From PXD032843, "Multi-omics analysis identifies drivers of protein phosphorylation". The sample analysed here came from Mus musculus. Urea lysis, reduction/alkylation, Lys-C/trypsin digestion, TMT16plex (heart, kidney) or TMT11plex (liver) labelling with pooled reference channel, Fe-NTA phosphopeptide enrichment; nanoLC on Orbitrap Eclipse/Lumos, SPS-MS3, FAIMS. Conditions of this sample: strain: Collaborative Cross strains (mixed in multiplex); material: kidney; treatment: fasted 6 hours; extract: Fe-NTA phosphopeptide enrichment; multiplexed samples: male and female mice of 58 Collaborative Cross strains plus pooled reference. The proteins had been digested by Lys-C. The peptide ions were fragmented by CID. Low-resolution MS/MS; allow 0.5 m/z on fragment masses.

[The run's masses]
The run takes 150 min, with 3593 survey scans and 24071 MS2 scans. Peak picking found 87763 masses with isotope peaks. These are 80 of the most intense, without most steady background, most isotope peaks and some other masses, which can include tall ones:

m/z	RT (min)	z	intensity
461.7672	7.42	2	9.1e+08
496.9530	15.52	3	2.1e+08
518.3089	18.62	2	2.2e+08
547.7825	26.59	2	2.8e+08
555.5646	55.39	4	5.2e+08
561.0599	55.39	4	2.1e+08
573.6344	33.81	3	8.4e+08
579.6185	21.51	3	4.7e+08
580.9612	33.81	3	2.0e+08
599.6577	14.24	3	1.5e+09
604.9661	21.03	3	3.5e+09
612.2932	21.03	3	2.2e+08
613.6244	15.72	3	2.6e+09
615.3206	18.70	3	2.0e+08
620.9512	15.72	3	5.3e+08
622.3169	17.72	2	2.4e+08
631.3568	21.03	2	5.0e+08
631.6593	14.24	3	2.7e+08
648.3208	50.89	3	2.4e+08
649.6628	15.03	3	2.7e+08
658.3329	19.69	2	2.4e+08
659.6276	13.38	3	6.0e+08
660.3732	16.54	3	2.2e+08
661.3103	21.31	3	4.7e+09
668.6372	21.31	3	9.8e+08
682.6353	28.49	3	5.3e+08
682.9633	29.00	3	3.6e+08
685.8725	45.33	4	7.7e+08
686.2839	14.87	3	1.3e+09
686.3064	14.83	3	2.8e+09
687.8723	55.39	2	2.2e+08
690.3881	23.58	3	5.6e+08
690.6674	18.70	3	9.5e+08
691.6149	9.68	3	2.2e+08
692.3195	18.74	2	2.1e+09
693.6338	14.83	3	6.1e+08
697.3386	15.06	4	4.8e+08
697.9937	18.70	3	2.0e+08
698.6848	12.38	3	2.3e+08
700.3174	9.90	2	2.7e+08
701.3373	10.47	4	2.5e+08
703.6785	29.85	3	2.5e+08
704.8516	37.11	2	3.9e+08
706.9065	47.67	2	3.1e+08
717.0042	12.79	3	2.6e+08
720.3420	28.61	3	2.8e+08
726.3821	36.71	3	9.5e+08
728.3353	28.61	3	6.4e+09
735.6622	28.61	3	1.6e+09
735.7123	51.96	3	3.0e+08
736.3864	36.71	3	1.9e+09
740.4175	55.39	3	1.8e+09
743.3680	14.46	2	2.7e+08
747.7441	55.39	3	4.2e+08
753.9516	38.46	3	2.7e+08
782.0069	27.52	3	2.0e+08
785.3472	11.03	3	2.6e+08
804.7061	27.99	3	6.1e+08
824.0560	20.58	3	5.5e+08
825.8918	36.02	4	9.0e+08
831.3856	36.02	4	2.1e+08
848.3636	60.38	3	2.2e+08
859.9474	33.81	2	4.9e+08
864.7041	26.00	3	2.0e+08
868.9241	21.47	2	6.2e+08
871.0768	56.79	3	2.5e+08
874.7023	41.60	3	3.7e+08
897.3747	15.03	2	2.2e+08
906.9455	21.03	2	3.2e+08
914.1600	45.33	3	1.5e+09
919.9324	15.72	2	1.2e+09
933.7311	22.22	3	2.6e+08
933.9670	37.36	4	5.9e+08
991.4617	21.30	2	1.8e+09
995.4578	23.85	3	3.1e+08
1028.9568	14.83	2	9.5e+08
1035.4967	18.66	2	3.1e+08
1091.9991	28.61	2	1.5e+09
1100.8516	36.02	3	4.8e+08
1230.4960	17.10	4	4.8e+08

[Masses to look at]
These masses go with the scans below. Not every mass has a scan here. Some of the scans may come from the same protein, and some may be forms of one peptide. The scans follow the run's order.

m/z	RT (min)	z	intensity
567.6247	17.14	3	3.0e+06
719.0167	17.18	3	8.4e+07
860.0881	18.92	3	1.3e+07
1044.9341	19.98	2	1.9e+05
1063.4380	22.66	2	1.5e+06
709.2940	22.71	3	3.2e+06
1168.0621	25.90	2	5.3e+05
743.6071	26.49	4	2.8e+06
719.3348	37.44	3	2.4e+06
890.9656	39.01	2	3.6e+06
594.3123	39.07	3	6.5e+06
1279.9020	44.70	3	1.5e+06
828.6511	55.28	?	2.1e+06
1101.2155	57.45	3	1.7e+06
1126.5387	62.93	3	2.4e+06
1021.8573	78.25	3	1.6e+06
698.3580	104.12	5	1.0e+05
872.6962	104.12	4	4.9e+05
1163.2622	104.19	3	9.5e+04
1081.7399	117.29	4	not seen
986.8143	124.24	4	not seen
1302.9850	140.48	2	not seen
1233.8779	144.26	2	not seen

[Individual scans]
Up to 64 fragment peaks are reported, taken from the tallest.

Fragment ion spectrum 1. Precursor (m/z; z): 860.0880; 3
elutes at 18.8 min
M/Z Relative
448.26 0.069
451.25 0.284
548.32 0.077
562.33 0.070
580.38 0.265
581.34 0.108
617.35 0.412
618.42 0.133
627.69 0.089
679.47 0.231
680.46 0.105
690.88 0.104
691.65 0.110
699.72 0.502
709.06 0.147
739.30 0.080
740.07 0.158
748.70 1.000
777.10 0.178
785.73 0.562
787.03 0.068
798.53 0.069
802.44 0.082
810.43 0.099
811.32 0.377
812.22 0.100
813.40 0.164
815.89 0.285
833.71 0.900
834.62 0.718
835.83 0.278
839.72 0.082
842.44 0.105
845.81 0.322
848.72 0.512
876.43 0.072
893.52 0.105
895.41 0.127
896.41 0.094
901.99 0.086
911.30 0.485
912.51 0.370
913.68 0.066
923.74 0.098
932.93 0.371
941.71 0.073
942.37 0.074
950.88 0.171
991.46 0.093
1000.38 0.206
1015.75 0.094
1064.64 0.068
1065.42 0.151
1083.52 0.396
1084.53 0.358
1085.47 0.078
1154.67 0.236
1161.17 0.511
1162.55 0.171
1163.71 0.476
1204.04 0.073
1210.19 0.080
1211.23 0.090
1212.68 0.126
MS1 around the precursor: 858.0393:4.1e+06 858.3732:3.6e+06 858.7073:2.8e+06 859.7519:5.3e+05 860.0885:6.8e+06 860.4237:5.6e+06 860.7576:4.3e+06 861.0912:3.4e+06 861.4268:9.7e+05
Peptide call: [TMTpro]-SRS[Phospho]PTPQNQDGDTMVEK[TMTpro], probability 50%; else [TMTpro]-SRSPT[Phospho]PQNQDGDTMVEK[TMTpro], probability 45%
Too few site-determining ions to place the modification firmly.
Explained peaks under the best match: 451.25 is y1 +K[TMTpro], 580.38 is y2 +E, 679.47 is y3 +V, 810.43 is y4 +M, 911.30 is y5 +T, 1083.52 is y7 +GD, 833.71 is y12++, 932.93 is y14++ +PT, 548.32 is b2 +[TMTpro]-SR, 690.88 is b9++, 748.70 is b10++ +D, 777.10 is b11++ +G, 1000.38 is b15++, 1064.64 is b16++ +E, 562.33 is y2-H2O, 893.52 is y5-H2O, 617.35 is b3-H3PO4, 895.41 is b5-H2O, 739.30 is b10-H2O++, 950.88 is b15-H3PO4++ or b14++, 1015.75 is b16-H3PO4++ or y15++, 581.34 is y2 M+1, 618.42 is b3-H3PO4 M+1, 680.46 is y3 M+1

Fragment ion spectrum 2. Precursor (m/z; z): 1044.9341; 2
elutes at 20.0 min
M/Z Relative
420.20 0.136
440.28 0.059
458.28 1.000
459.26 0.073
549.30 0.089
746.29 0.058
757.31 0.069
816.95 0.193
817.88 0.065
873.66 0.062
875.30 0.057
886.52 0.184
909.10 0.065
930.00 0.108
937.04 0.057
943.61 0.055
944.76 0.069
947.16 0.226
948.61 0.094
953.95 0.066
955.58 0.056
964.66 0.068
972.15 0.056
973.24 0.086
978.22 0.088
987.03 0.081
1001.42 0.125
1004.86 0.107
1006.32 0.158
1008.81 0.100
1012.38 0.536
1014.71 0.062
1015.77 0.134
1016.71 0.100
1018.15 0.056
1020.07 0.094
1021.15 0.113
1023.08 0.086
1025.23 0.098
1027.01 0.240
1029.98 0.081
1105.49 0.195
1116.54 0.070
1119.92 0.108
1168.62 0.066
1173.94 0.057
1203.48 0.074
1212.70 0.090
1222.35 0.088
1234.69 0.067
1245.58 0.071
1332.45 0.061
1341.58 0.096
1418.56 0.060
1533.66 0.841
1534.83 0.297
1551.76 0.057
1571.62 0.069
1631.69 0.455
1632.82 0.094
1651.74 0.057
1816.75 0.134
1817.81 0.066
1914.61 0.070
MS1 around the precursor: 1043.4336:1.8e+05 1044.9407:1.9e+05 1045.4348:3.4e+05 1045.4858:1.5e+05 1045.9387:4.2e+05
Peptide call: [TMTpro]-DEGAS[Phospho]EDDELADPADR, probability 99%
Explained peaks: 458.28 is y4, 757.31 is y7 +LAD, 886.52 is y8 +E, 1001.42 is y9 +D, 1116.54 is y10 +D, 1245.58 is y11 +E, 420.20 is b1 +[TMTpro]-D, 549.30 is b2 +E, 973.24 is b6, 1203.48 is b8 +DD, 1332.45 is b9 +E, 1631.69 is b12 +LAD, 1914.61 is b15 +PAD, 440.28 is y4-H2O, 1571.62 is y15-H3PO4, 1651.74 is y15-H2O, 746.29 is b5-H3PO4, 875.30 is b6-H3PO4, 955.58 is b6-H2O, 1105.49 is b8-H3PO4, 1234.69 is b9-H3PO4, 1418.56 is b11-H3PO4, 1533.66 is b12-H3PO4, 1816.75 is b15-H3PO4, 459.26 is y4 M+1, 1534.83 is b12-H3PO4 M+1, 1632.82 is b12 M+1, 1817.81 is b15-H3PO4 M+1

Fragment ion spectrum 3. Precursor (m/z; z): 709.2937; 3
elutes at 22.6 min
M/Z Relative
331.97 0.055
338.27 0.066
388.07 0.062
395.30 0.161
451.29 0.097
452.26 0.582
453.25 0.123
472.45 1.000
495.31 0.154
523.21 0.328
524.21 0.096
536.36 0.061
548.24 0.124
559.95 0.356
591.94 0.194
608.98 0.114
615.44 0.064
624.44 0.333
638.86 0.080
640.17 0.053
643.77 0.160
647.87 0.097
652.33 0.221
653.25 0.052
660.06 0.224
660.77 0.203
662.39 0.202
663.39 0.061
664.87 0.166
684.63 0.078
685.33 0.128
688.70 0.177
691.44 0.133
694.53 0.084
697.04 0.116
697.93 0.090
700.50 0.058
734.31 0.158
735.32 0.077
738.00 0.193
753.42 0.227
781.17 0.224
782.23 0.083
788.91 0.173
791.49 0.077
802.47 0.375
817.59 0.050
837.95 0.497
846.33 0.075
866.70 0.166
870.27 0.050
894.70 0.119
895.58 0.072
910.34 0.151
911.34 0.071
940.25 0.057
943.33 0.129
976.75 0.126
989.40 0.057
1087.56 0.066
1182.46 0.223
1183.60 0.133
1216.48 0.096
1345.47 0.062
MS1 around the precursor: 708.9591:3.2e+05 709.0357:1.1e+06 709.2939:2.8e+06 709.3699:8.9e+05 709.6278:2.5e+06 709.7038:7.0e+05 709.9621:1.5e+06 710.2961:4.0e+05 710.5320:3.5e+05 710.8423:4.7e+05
Peptide call: [TMTpro]-DQWGS[Phospho]EEEEEAGGYR, probability 99%
Explained peaks: 338.27 is y2 +YR, 395.30 is y3 +G, 452.26 is y4 +G, 523.21 is y5 +A, 652.33 is y6 +E, 781.17 is y7 +E, 910.34 is y8 +E, 697.04 is y12++, 548.24 is b2 +[TMTpro]-DQ, 734.31 is b3 +W, 791.49 is b4 +G, 1087.56 is b6 +S[Phospho]E, 1216.48 is b7 +E, 608.98 is b7++, 1345.47 is b8 +E, 738.00 is b9++ +E, 802.47 is b10++ +E, 837.95 is b11++ +A, 866.70 is b12++ +G, 894.70 is b13++ +G, 976.75 is b14++ +Y, 647.87 is y12-H3PO4++, 940.25 is b5-H2O, 989.40 is b6-H3PO4, 559.95 is b7-H3PO4++, 624.44 is b8-H3PO4++, 688.70 is b9-H3PO4++, 753.42 is b10-H3PO4++, 788.91 is b11-H3PO4++, 817.59 is b12-H3PO4++, 453.25 is y4 M+1, 524.21 is y5 M+1, 653.25 is y6 M+1, 735.32 is b3 M+1, 782.23 is y7 M+1, 911.34 is y8 M+1

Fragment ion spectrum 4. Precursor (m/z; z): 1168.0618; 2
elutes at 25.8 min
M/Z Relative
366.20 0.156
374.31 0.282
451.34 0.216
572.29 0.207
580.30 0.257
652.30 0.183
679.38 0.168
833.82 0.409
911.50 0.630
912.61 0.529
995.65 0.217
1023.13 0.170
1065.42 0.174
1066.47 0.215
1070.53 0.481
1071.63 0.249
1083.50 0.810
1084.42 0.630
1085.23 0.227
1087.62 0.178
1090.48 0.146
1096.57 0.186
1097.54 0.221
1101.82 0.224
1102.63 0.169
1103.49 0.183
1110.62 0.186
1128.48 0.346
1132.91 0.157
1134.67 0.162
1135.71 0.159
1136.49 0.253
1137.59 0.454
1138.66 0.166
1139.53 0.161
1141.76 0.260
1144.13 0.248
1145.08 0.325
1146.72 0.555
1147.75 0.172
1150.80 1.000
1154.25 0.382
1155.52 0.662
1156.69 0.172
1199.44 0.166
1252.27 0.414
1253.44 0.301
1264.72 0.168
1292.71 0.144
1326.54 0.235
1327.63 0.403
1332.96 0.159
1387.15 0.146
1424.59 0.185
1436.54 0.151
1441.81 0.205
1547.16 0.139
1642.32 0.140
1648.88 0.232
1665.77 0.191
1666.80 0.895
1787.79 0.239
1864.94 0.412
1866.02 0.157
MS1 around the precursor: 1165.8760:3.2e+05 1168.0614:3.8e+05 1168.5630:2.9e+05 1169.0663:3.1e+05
Peptide call: [TMTpro]-S[Phospho]PTPQNQDGDTMVEK[TMTpro], probability 90%; else [TMTpro]-SPT[Phospho]PQNQDGDTMVEK[TMTpro], probability 5%
Too few site-determining ions to place the modification firmly.
Explained peaks under the best match: 451.34 is y1 +K[TMTpro], 580.30 is y2 +E, 679.38 is y3 +V, 911.50 is y5 +TM, 1083.50 is y7 +GD, 1665.77 is y12, 833.82 is y12++, 1137.59 is b7, 1424.59 is b10 +DGD, 1065.42 is y7-H2O, 1066.47 is y7-NH3, 572.29 is b3-H3PO4, 652.30 is b3-H2O, 1326.54 is b10-H3PO4 or y9, 1084.42 is y7 M+1, 1138.66 is b7 M+1

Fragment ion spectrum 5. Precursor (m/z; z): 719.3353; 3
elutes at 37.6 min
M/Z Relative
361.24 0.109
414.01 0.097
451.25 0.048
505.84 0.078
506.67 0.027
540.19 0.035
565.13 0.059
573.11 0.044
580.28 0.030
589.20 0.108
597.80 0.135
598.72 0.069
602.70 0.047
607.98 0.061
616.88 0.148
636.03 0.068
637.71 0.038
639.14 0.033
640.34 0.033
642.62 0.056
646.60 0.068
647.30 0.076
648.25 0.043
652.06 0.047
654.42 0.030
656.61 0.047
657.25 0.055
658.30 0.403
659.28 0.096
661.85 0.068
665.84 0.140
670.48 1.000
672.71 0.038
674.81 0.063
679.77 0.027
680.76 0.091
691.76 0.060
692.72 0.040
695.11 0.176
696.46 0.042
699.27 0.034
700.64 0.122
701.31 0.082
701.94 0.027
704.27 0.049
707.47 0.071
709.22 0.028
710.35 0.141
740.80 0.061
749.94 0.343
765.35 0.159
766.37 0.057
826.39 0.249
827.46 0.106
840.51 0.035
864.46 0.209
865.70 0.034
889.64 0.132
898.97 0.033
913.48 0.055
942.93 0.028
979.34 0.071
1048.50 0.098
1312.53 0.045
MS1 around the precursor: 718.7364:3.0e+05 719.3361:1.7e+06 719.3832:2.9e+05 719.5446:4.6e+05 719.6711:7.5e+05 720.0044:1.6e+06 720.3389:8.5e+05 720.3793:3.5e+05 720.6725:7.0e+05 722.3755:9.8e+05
Peptide call: [TMTpro]-MEAEVDS[Phospho]PSPAPSLGER, probability 99%
Explained peaks: 361.24 is y3 +GER, 658.30 is y6 +PSL, 826.39 is y8 +PA, 414.01 is y8++, 913.48 is y9 +S, 505.84 is y10++ +P, 589.20 is y11++ +S[Phospho], 696.46 is y13++ +VD, 765.35 is b4, 864.46 is b5 +V, 979.34 is b6 +D, 665.84 is b9++ +S[Phospho]PS, 749.94 is b11++ +PA, 540.19 is y11-H3PO4++, 597.80 is y12-H3PO4++, 1048.50 is b7-H3PO4, 1312.53 is b9-H2O, 616.88 is b9-H3PO4++, 700.64 is b11-H3PO4++, 740.80 is b11-H2O++, 889.64 is b14-H2O++, 659.28 is y6 M+1, 766.37 is b4 M+1, 827.46 is y8 M+1

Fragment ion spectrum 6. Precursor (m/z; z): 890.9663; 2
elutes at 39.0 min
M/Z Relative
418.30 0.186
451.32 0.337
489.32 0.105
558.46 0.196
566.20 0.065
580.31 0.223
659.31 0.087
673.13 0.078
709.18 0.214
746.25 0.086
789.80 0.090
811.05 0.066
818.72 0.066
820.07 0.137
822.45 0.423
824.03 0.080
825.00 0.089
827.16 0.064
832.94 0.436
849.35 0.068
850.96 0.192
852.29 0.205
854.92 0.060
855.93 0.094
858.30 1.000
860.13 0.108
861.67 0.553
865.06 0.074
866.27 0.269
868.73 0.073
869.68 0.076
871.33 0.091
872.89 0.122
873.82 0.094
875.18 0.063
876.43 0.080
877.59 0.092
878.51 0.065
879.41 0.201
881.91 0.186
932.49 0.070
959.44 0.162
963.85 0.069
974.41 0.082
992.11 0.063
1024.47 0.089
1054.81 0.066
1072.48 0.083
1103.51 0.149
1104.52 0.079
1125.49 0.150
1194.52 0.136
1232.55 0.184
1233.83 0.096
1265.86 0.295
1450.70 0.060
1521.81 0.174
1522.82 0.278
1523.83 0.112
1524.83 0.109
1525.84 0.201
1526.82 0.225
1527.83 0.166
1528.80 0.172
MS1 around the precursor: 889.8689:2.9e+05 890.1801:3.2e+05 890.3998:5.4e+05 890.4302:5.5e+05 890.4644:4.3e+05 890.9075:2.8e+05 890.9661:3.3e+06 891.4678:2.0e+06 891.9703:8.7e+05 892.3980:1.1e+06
Peptide call: [TMTpro]-LAS[Phospho]TSDIEEK[TMTpro], probability 90%
Explained peaks: 451.32 is y1 +K[TMTpro], 580.31 is y2 +E, 822.45 is y4 +IE, 1024.47 is y6 +SD, 1125.49 is y7 +T, 418.30 is b1 +[TMTpro]-L, 489.32 is b2 +A, 959.44 is b6, 1072.48 is b7 +I, 1194.52 is y8-H3PO4, 558.46 is b3-H3PO4, 659.31 is b4-H3PO4, 1103.51 is b8-H3PO4, 1232.55 is b9-H3PO4, 881.91 is p-H2O++, 1104.52 is b8-H3PO4 M+1

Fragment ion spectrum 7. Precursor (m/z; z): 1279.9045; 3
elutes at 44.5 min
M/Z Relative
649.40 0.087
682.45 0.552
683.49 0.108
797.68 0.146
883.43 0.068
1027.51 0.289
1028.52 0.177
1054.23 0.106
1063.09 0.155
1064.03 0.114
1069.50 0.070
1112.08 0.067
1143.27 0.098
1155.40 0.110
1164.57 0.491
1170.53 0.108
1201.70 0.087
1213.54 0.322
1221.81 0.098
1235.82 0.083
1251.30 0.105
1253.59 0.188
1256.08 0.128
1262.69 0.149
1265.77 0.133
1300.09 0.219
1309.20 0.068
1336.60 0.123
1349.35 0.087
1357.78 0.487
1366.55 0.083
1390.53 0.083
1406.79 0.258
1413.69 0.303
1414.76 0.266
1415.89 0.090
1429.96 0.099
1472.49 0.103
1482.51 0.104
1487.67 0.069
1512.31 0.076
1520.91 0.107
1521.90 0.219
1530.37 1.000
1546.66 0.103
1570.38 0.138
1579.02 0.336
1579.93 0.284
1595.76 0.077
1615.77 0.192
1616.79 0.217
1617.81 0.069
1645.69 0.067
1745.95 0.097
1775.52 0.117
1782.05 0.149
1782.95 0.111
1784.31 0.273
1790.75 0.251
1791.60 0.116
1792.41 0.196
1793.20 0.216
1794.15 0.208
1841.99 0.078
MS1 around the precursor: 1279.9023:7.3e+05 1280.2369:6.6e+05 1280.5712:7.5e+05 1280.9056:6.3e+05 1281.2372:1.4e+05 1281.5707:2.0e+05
Peptide call: [TMTpro]-STGVSFWTQDSDENEQERQS[Phospho]DTEDGSSK[TMTpro], probability 80%; else [TMTpro]-STGVSFWTQDSDENEQERQSDT[Phospho]EDGSSK[TMTpro], probability 5%
Too few site-determining ions to place the modification firmly.
Explained peaks under the best match: 682.45 is y4, 1027.51 is y7 +TED, 1112.08 is y16++, 649.40 is b4, 883.43 is b6 +SF, 1069.50 is b7 +W, 1170.53 is b8 +T, 1413.69 is b10 +QD, 1615.77 is b12 +SD, 1579.02 is b24++, 1063.09 is y16-H3PO4++, 1221.81 is y19-H3PO4++, 1841.99 is b14-NH3, 1256.08 is b19-H2O++, 1472.49 is b23-H3PO4++, 1512.31 is b23-H2O++, 1645.69 is b27-H3PO4++, 797.68 is y11++ or y5, 683.49 is y4 M+1, 1028.52 is y7 M+1, 1414.76 is b10 M+1, 1616.79 is b12 M+1

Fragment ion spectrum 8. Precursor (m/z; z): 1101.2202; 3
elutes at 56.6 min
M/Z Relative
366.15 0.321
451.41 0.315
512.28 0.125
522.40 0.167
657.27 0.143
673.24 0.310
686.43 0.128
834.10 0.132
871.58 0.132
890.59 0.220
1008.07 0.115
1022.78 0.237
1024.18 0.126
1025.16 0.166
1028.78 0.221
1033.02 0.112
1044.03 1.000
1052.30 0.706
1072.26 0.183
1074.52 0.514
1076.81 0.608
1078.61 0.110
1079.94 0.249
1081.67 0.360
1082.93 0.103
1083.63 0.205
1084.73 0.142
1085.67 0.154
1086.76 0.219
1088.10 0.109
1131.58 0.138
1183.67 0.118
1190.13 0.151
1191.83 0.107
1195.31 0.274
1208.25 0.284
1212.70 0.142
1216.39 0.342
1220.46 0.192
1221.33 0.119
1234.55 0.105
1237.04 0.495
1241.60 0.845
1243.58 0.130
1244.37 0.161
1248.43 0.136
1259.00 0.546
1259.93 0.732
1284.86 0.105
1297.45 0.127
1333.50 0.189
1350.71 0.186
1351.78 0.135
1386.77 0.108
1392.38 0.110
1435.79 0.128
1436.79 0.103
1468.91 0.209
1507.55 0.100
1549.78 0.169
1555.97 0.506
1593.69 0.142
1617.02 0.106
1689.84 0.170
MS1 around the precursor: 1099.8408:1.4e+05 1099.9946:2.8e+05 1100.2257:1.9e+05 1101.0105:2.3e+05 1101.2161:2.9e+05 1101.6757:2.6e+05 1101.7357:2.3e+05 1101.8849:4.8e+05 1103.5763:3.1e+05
Peptide call: unknown

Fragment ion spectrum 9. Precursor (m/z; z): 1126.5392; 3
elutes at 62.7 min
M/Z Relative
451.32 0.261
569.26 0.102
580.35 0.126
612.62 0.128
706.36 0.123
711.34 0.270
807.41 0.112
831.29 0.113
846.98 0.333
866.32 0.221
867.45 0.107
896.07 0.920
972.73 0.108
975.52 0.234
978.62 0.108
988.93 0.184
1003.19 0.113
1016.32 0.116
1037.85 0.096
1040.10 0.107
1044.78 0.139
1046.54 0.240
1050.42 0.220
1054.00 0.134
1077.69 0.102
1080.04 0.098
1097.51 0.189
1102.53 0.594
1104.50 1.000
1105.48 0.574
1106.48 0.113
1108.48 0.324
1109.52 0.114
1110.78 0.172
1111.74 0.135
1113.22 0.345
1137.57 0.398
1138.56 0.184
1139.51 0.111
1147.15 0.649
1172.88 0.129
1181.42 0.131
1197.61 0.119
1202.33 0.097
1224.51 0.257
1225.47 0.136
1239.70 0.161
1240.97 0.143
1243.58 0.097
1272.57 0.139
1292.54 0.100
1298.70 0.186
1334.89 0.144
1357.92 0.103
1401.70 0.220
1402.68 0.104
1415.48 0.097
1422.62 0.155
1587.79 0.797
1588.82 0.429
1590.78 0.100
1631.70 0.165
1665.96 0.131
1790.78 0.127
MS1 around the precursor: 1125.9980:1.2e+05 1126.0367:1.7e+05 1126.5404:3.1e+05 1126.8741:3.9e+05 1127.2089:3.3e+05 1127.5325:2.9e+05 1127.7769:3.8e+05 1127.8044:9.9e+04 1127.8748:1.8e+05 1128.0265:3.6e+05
Peptide call: [TMTpro]-GSYVTYEPAEGEPSAILQM[Oxidation]ETDS[Phospho]AK[TMTpro], probability 75%; else [TMTpro]-GSYVTYEPAEGEPSAILQM[Oxidation]ET[Phospho]DSAK[TMTpro], probability 25%
Too few site-determining ions to place the modification firmly.
Explained peaks under the best match: 451.32 is y1 +K[TMTpro], 1181.42 is y7, 1422.62 is y9 +LQ, 1790.78 is y13, 896.07 is y13++, 988.93 is y15++ +GE, 1137.57 is y18++ +PAE, 1202.33 is y19++ +E, 711.34 is b4, 975.52 is b6 +TY, 1104.50 is b7 +E, 1272.57 is b9 +PA, 1401.70 is b10 +E, 1587.79 is b12 +GE, 978.62 is b16++, 1172.88 is b19++ +LQM[Oxidation], 706.36 is y4-H3PO4, 807.41 is y5-H3PO4, 1292.54 is y8-NH3, 846.98 is y13-H3PO4++, 1040.10 is y17-H3PO4++, 1080.04 is y17-H2O++, 1334.89 is y22-H3PO4++, 1105.48 is b7 M+1, 1402.68 is b10 M+1, 1588.82 is b12 M+1

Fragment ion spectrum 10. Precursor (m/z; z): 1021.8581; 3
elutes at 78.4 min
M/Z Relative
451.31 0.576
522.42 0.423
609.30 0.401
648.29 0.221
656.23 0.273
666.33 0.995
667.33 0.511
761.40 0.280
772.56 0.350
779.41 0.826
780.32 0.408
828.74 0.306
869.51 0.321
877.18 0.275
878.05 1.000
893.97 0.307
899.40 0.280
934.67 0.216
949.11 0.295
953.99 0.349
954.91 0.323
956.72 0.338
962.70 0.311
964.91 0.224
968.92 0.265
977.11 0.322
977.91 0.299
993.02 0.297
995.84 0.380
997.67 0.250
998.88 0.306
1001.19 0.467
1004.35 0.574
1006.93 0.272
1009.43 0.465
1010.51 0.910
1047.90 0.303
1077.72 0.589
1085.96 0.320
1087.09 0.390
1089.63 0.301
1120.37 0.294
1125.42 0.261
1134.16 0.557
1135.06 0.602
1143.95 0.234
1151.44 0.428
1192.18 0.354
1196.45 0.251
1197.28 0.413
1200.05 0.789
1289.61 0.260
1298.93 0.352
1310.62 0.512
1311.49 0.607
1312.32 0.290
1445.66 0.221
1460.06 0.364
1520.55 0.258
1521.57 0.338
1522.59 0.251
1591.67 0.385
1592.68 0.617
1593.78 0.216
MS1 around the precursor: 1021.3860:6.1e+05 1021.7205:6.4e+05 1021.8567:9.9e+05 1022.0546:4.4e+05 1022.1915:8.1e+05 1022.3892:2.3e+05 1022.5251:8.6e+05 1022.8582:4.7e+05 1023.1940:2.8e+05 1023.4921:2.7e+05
Peptide call: [TMTpro]-DYEIENQNPLAS[Phospho]PTNTLLGSAK[TMTpro], probability 60%; else [TMTpro]-DYEIENQNPLASPTNT[Phospho]LLGSAK[TMTpro], probability 35%; else [TMTpro]-DYEIENQNPLASPT[Phospho]NTLLGSAK[TMTpro], probability 5%
Too few site-determining ions to place the modification firmly.
Explained peaks under the best match: 451.31 is y1 +K[TMTpro], 522.42 is y2 +A, 609.30 is y3 +S, 666.33 is y4 +G, 779.41 is y5 +L, 772.56 is y12++, 877.18 is y14++ +PL, 934.67 is y15++ +N, 998.88 is y16++ +Q, 1120.37 is y18++ +EN, 1196.45 is b7, 1310.62 is b8 +N, 1520.55 is b10 +PL, 1591.67 is b11 +A, 1200.05 is b18++, 648.29 is y4-H2O, 761.40 is y5-H2O, 1445.66 is y12-H3PO4, 1006.93 is y17-H3PO4++, 1134.16 is b17-H2O++, 828.74 is y13++ or y14-H3PO4++, 667.33 is y4 M+1, 780.32 is y5 M+1

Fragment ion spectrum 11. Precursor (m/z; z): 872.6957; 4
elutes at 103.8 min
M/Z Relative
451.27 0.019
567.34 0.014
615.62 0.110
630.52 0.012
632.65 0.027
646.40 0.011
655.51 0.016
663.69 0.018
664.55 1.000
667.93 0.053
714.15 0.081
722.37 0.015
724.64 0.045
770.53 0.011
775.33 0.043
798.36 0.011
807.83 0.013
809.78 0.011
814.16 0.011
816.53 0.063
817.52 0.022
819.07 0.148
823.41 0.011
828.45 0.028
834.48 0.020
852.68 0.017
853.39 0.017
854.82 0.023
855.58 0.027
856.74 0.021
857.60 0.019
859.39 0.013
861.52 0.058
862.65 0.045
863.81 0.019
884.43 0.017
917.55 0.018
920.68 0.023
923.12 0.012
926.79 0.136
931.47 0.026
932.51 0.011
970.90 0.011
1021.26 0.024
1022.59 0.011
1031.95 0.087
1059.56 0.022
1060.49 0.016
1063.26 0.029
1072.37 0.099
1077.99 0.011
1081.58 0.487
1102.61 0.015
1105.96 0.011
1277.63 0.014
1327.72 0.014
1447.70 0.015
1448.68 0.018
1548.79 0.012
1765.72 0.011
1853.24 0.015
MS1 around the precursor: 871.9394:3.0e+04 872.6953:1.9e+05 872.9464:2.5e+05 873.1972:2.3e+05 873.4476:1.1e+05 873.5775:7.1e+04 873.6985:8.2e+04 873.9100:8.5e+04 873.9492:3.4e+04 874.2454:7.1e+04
Peptide call: [TMTpro]-EAEALLQSMGLTTDSPIVPPPM[Oxidation]S[Phospho]PSSK[TMTpro], probability 90%
Explained peaks: 664.55 is y9++, 714.15 is y10++ +V, 819.07 is y12++ +PI, 1021.26 is y16++, 931.47 is b6, 1059.56 is b7 +Q, 667.93 is b10++ +SMG, 724.64 is b11++ +L, 926.79 is b15++, 1031.95 is b17++ +PI, 816.53 is b13-H2O++, 1072.37 is b18-H2O++, 615.62 is y9-H3PO4++ or y8++, 932.51 is b6 M+1, 1060.49 is b7 M+1

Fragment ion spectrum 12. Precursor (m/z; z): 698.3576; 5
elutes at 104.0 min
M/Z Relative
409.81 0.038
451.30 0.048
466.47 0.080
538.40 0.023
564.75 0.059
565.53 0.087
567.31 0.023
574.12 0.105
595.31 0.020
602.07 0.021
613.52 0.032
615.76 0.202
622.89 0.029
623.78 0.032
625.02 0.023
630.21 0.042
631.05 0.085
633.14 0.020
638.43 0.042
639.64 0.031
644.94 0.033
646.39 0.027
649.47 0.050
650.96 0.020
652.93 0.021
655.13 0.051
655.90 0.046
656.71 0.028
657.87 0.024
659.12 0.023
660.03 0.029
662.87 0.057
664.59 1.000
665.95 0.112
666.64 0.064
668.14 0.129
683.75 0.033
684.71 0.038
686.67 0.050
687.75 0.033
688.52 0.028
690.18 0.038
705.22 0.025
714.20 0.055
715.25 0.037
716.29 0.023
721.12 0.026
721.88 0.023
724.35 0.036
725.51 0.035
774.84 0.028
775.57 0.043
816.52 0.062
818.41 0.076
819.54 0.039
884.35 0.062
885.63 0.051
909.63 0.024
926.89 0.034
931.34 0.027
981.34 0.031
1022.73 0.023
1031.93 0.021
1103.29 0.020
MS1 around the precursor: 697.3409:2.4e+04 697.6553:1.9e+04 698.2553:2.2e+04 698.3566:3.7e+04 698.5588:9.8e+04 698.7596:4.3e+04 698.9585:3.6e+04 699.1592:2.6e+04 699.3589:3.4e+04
Peptide call: [TMTpro]-EAEALLQSMGLTTDSPIVPPPM[Oxidation]S[Phospho]PSSK[TMTpro], probability 80%; else [TMTpro]-EAEALLQSMGLTTDSPIVPPPM[Oxidation]SPS[Phospho]SK[TMTpro], probability 5%; else another sequence or form, probability 15%
Too few site-determining ions to place the modification firmly.
Explained peaks under the best match: 451.30 is y1 +K[TMTpro], 538.40 is y2 +S, 664.59 is y9++, 818.41 is b5, 466.47 is b6++ +L, 574.12 is b8++ +QS, 668.14 is b10++ +MG, 615.76 is y8++ or y9-H3PO4++, 819.54 is b5 M+1

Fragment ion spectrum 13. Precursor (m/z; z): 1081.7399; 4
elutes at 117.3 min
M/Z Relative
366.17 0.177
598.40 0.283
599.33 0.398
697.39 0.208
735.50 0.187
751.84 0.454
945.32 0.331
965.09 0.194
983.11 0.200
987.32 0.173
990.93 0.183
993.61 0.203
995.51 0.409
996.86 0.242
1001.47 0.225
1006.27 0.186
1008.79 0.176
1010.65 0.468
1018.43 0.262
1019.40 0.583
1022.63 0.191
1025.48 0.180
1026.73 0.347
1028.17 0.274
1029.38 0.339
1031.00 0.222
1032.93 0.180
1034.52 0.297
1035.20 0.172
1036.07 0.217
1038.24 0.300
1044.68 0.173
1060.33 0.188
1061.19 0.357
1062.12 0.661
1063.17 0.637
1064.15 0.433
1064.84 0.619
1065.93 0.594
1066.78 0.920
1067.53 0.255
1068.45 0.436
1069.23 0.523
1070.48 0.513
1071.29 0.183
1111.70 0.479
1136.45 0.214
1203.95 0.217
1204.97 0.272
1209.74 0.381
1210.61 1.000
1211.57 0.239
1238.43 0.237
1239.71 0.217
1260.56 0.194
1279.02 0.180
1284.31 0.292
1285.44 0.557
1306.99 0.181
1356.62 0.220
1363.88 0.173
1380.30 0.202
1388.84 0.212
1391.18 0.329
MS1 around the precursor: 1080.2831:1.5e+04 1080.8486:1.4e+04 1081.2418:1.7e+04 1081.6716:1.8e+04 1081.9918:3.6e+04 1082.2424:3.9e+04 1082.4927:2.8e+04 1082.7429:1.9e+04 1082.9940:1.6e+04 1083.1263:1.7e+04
Peptide call: unidentified

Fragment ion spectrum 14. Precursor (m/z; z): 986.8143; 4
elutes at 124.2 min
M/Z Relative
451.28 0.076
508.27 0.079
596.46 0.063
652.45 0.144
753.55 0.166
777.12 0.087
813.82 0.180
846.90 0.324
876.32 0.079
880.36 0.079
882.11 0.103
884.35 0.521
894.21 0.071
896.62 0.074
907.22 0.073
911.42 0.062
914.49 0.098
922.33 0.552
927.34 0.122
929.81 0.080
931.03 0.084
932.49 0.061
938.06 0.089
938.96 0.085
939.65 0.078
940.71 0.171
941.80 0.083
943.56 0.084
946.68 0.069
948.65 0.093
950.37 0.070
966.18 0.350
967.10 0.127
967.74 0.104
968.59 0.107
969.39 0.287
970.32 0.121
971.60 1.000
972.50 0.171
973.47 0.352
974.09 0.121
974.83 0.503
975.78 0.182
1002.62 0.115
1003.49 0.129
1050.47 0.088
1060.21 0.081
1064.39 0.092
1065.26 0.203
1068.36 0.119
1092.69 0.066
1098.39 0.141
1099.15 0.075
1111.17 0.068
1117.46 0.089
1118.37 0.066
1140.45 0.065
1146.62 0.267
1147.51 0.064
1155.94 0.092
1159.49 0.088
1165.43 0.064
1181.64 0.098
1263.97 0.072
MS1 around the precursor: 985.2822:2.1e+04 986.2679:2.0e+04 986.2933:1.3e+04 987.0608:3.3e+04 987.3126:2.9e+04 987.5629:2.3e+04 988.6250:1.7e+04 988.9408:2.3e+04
Peptide call: [TMTpro]-SLPVFPFREELLAAIANHQVLIIEGETGSGK[TMTpro], probability 95%
Explained peaks: 451.28 is y1 +K[TMTpro], 508.27 is y2 +G, 652.45 is y4 +GS, 753.55 is y5 +T, 939.65 is y7 +GE, 1068.36 is y8 +E, 1181.64 is y9 +I, 943.56 is y15++, 1092.69 is b7, 938.06 is b14++, 1155.94 is b18++, 846.90 is b20+++ +QV, 884.35 is b21+++ +L, 922.33 is b22+++ +I, 1117.46 is b28+++, 813.82 is y21+++ or b19+++, 1146.62 is b29+++ or b18-H2O++

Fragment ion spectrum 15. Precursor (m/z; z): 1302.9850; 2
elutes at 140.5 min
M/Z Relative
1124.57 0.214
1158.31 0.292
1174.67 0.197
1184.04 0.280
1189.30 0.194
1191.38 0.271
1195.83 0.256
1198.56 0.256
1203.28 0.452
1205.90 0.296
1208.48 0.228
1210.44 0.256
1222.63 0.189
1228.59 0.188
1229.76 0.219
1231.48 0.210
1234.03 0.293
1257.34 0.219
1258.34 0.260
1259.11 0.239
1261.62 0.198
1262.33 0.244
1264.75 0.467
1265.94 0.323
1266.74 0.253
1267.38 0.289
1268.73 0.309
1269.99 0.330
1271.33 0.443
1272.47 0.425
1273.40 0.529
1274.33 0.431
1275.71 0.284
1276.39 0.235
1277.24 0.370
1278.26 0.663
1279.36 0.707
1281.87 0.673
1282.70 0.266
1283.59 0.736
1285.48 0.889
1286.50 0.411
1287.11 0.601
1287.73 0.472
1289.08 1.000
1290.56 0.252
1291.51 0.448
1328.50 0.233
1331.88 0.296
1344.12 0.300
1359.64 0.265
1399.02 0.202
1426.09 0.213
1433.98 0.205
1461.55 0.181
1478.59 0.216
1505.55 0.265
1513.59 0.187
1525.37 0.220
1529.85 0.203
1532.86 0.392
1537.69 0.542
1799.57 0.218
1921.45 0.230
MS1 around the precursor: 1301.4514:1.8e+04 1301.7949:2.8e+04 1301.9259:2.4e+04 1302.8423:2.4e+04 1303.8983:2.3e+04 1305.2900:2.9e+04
Peptide call: unassigned

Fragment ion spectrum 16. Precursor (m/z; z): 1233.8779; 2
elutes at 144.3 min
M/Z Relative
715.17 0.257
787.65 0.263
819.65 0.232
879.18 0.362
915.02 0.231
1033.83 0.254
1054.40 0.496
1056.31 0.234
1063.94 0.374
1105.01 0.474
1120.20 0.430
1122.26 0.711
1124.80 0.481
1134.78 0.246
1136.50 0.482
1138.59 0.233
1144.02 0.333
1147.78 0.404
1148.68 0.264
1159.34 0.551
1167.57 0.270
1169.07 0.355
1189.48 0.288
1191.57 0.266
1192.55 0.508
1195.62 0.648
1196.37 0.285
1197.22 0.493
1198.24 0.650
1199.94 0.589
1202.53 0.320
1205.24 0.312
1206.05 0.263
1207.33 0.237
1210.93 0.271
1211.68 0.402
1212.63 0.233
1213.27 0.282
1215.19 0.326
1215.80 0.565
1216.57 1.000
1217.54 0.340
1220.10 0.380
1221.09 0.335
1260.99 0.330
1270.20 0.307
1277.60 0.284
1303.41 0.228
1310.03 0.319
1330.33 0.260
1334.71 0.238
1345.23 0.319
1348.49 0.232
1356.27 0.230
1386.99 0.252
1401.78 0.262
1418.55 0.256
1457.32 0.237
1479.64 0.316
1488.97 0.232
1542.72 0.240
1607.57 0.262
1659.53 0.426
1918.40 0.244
Peptide call: unknown

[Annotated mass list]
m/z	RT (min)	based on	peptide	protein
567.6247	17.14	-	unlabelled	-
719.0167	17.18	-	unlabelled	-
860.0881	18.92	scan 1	[TMTpro]-SRS[Phospho]PTPQNQDGDTMVEK[TMTpro] (site uncertain)	Gramd1b
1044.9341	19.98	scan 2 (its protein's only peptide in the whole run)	[TMTpro]-DEGAS[Phospho]EDDELADPADR	Rnf187 (rests on one peptide)
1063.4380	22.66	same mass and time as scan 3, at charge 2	[TMTpro]-DQWGS[Phospho]EEEEEAGGYR	Cdc42ep4
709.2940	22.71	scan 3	[TMTpro]-DQWGS[Phospho]EEEEEAGGYR	Cdc42ep4
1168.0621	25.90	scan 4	[TMTpro]-S[Phospho]PTPQNQDGDTMVEK[TMTpro] (site uncertain)	Gramd1b
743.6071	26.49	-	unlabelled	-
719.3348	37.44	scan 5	[TMTpro]-MEAEVDS[Phospho]PSPAPSLGER	Chd3
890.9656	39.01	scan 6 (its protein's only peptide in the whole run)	[TMTpro]-LAS[Phospho]TSDIEEK[TMTpro]	Ppp1r12a (rests on one peptide)
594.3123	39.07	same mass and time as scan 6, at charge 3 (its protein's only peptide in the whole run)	[TMTpro]-LAS[Phospho]TSDIEEK[TMTpro]	Ppp1r12a (rests on one peptide)
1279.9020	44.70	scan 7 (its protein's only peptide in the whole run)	[TMTpro]-STGVSFWTQDSDENEQERQS[Phospho]DTEDGSSK[TMTpro] (site uncertain)	Ppp1r12a (rests on one peptide)
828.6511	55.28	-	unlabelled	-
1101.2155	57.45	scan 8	unlabelled	-
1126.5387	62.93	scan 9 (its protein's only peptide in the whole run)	[TMTpro]-GSYVTYEPAEGEPSAILQM[Oxidation]ETDS[Phospho]AK[TMTpro] (site uncertain)	Smagp (rests on one peptide)
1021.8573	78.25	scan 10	[TMTpro]-DYEIENQNPLAS[Phospho]PTNTLLGSAK[TMTpro] (site uncertain)	Nufip2
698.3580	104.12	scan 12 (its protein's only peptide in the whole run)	[TMTpro]-EAEALLQSMGLTTDSPIVPPPM[Oxidation]S[Phospho]PSSK[TMTpro] (site uncertain)	Dync1i2 (rests on one peptide)
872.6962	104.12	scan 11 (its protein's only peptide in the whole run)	[TMTpro]-EAEALLQSMGLTTDSPIVPPPM[Oxidation]S[Phospho]PSSK[TMTpro]	Dync1i2 (rests on one peptide)
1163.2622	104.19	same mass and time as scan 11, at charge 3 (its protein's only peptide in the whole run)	[TMTpro]-EAEALLQSMGLTTDSPIVPPPM[Oxidation]S[Phospho]PSSK[TMTpro]	Dync1i2 (rests on one peptide)
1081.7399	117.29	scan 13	unlabelled	-
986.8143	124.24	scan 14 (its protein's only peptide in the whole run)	[TMTpro]-SLPVFPFREELLAAIANHQVLIIEGETGSGK[TMTpro]	Dhx16 (rests on one peptide)
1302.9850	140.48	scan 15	unlabelled	-
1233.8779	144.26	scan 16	unlabelled	-

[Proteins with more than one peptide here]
- Scans 1 and 4: 2 peptides of Protein Aster-B (Gramd1b, Q80TI0). These scans cover residues 28-44 of its 738 residues.
- Scans 6 and 7: 2 peptides of Protein phosphatase 1 regulatory subunit 12A (Ppp1r12a, Q9DBR7). These scans cover residues 505-514 and 851-878 of its 1029 residues.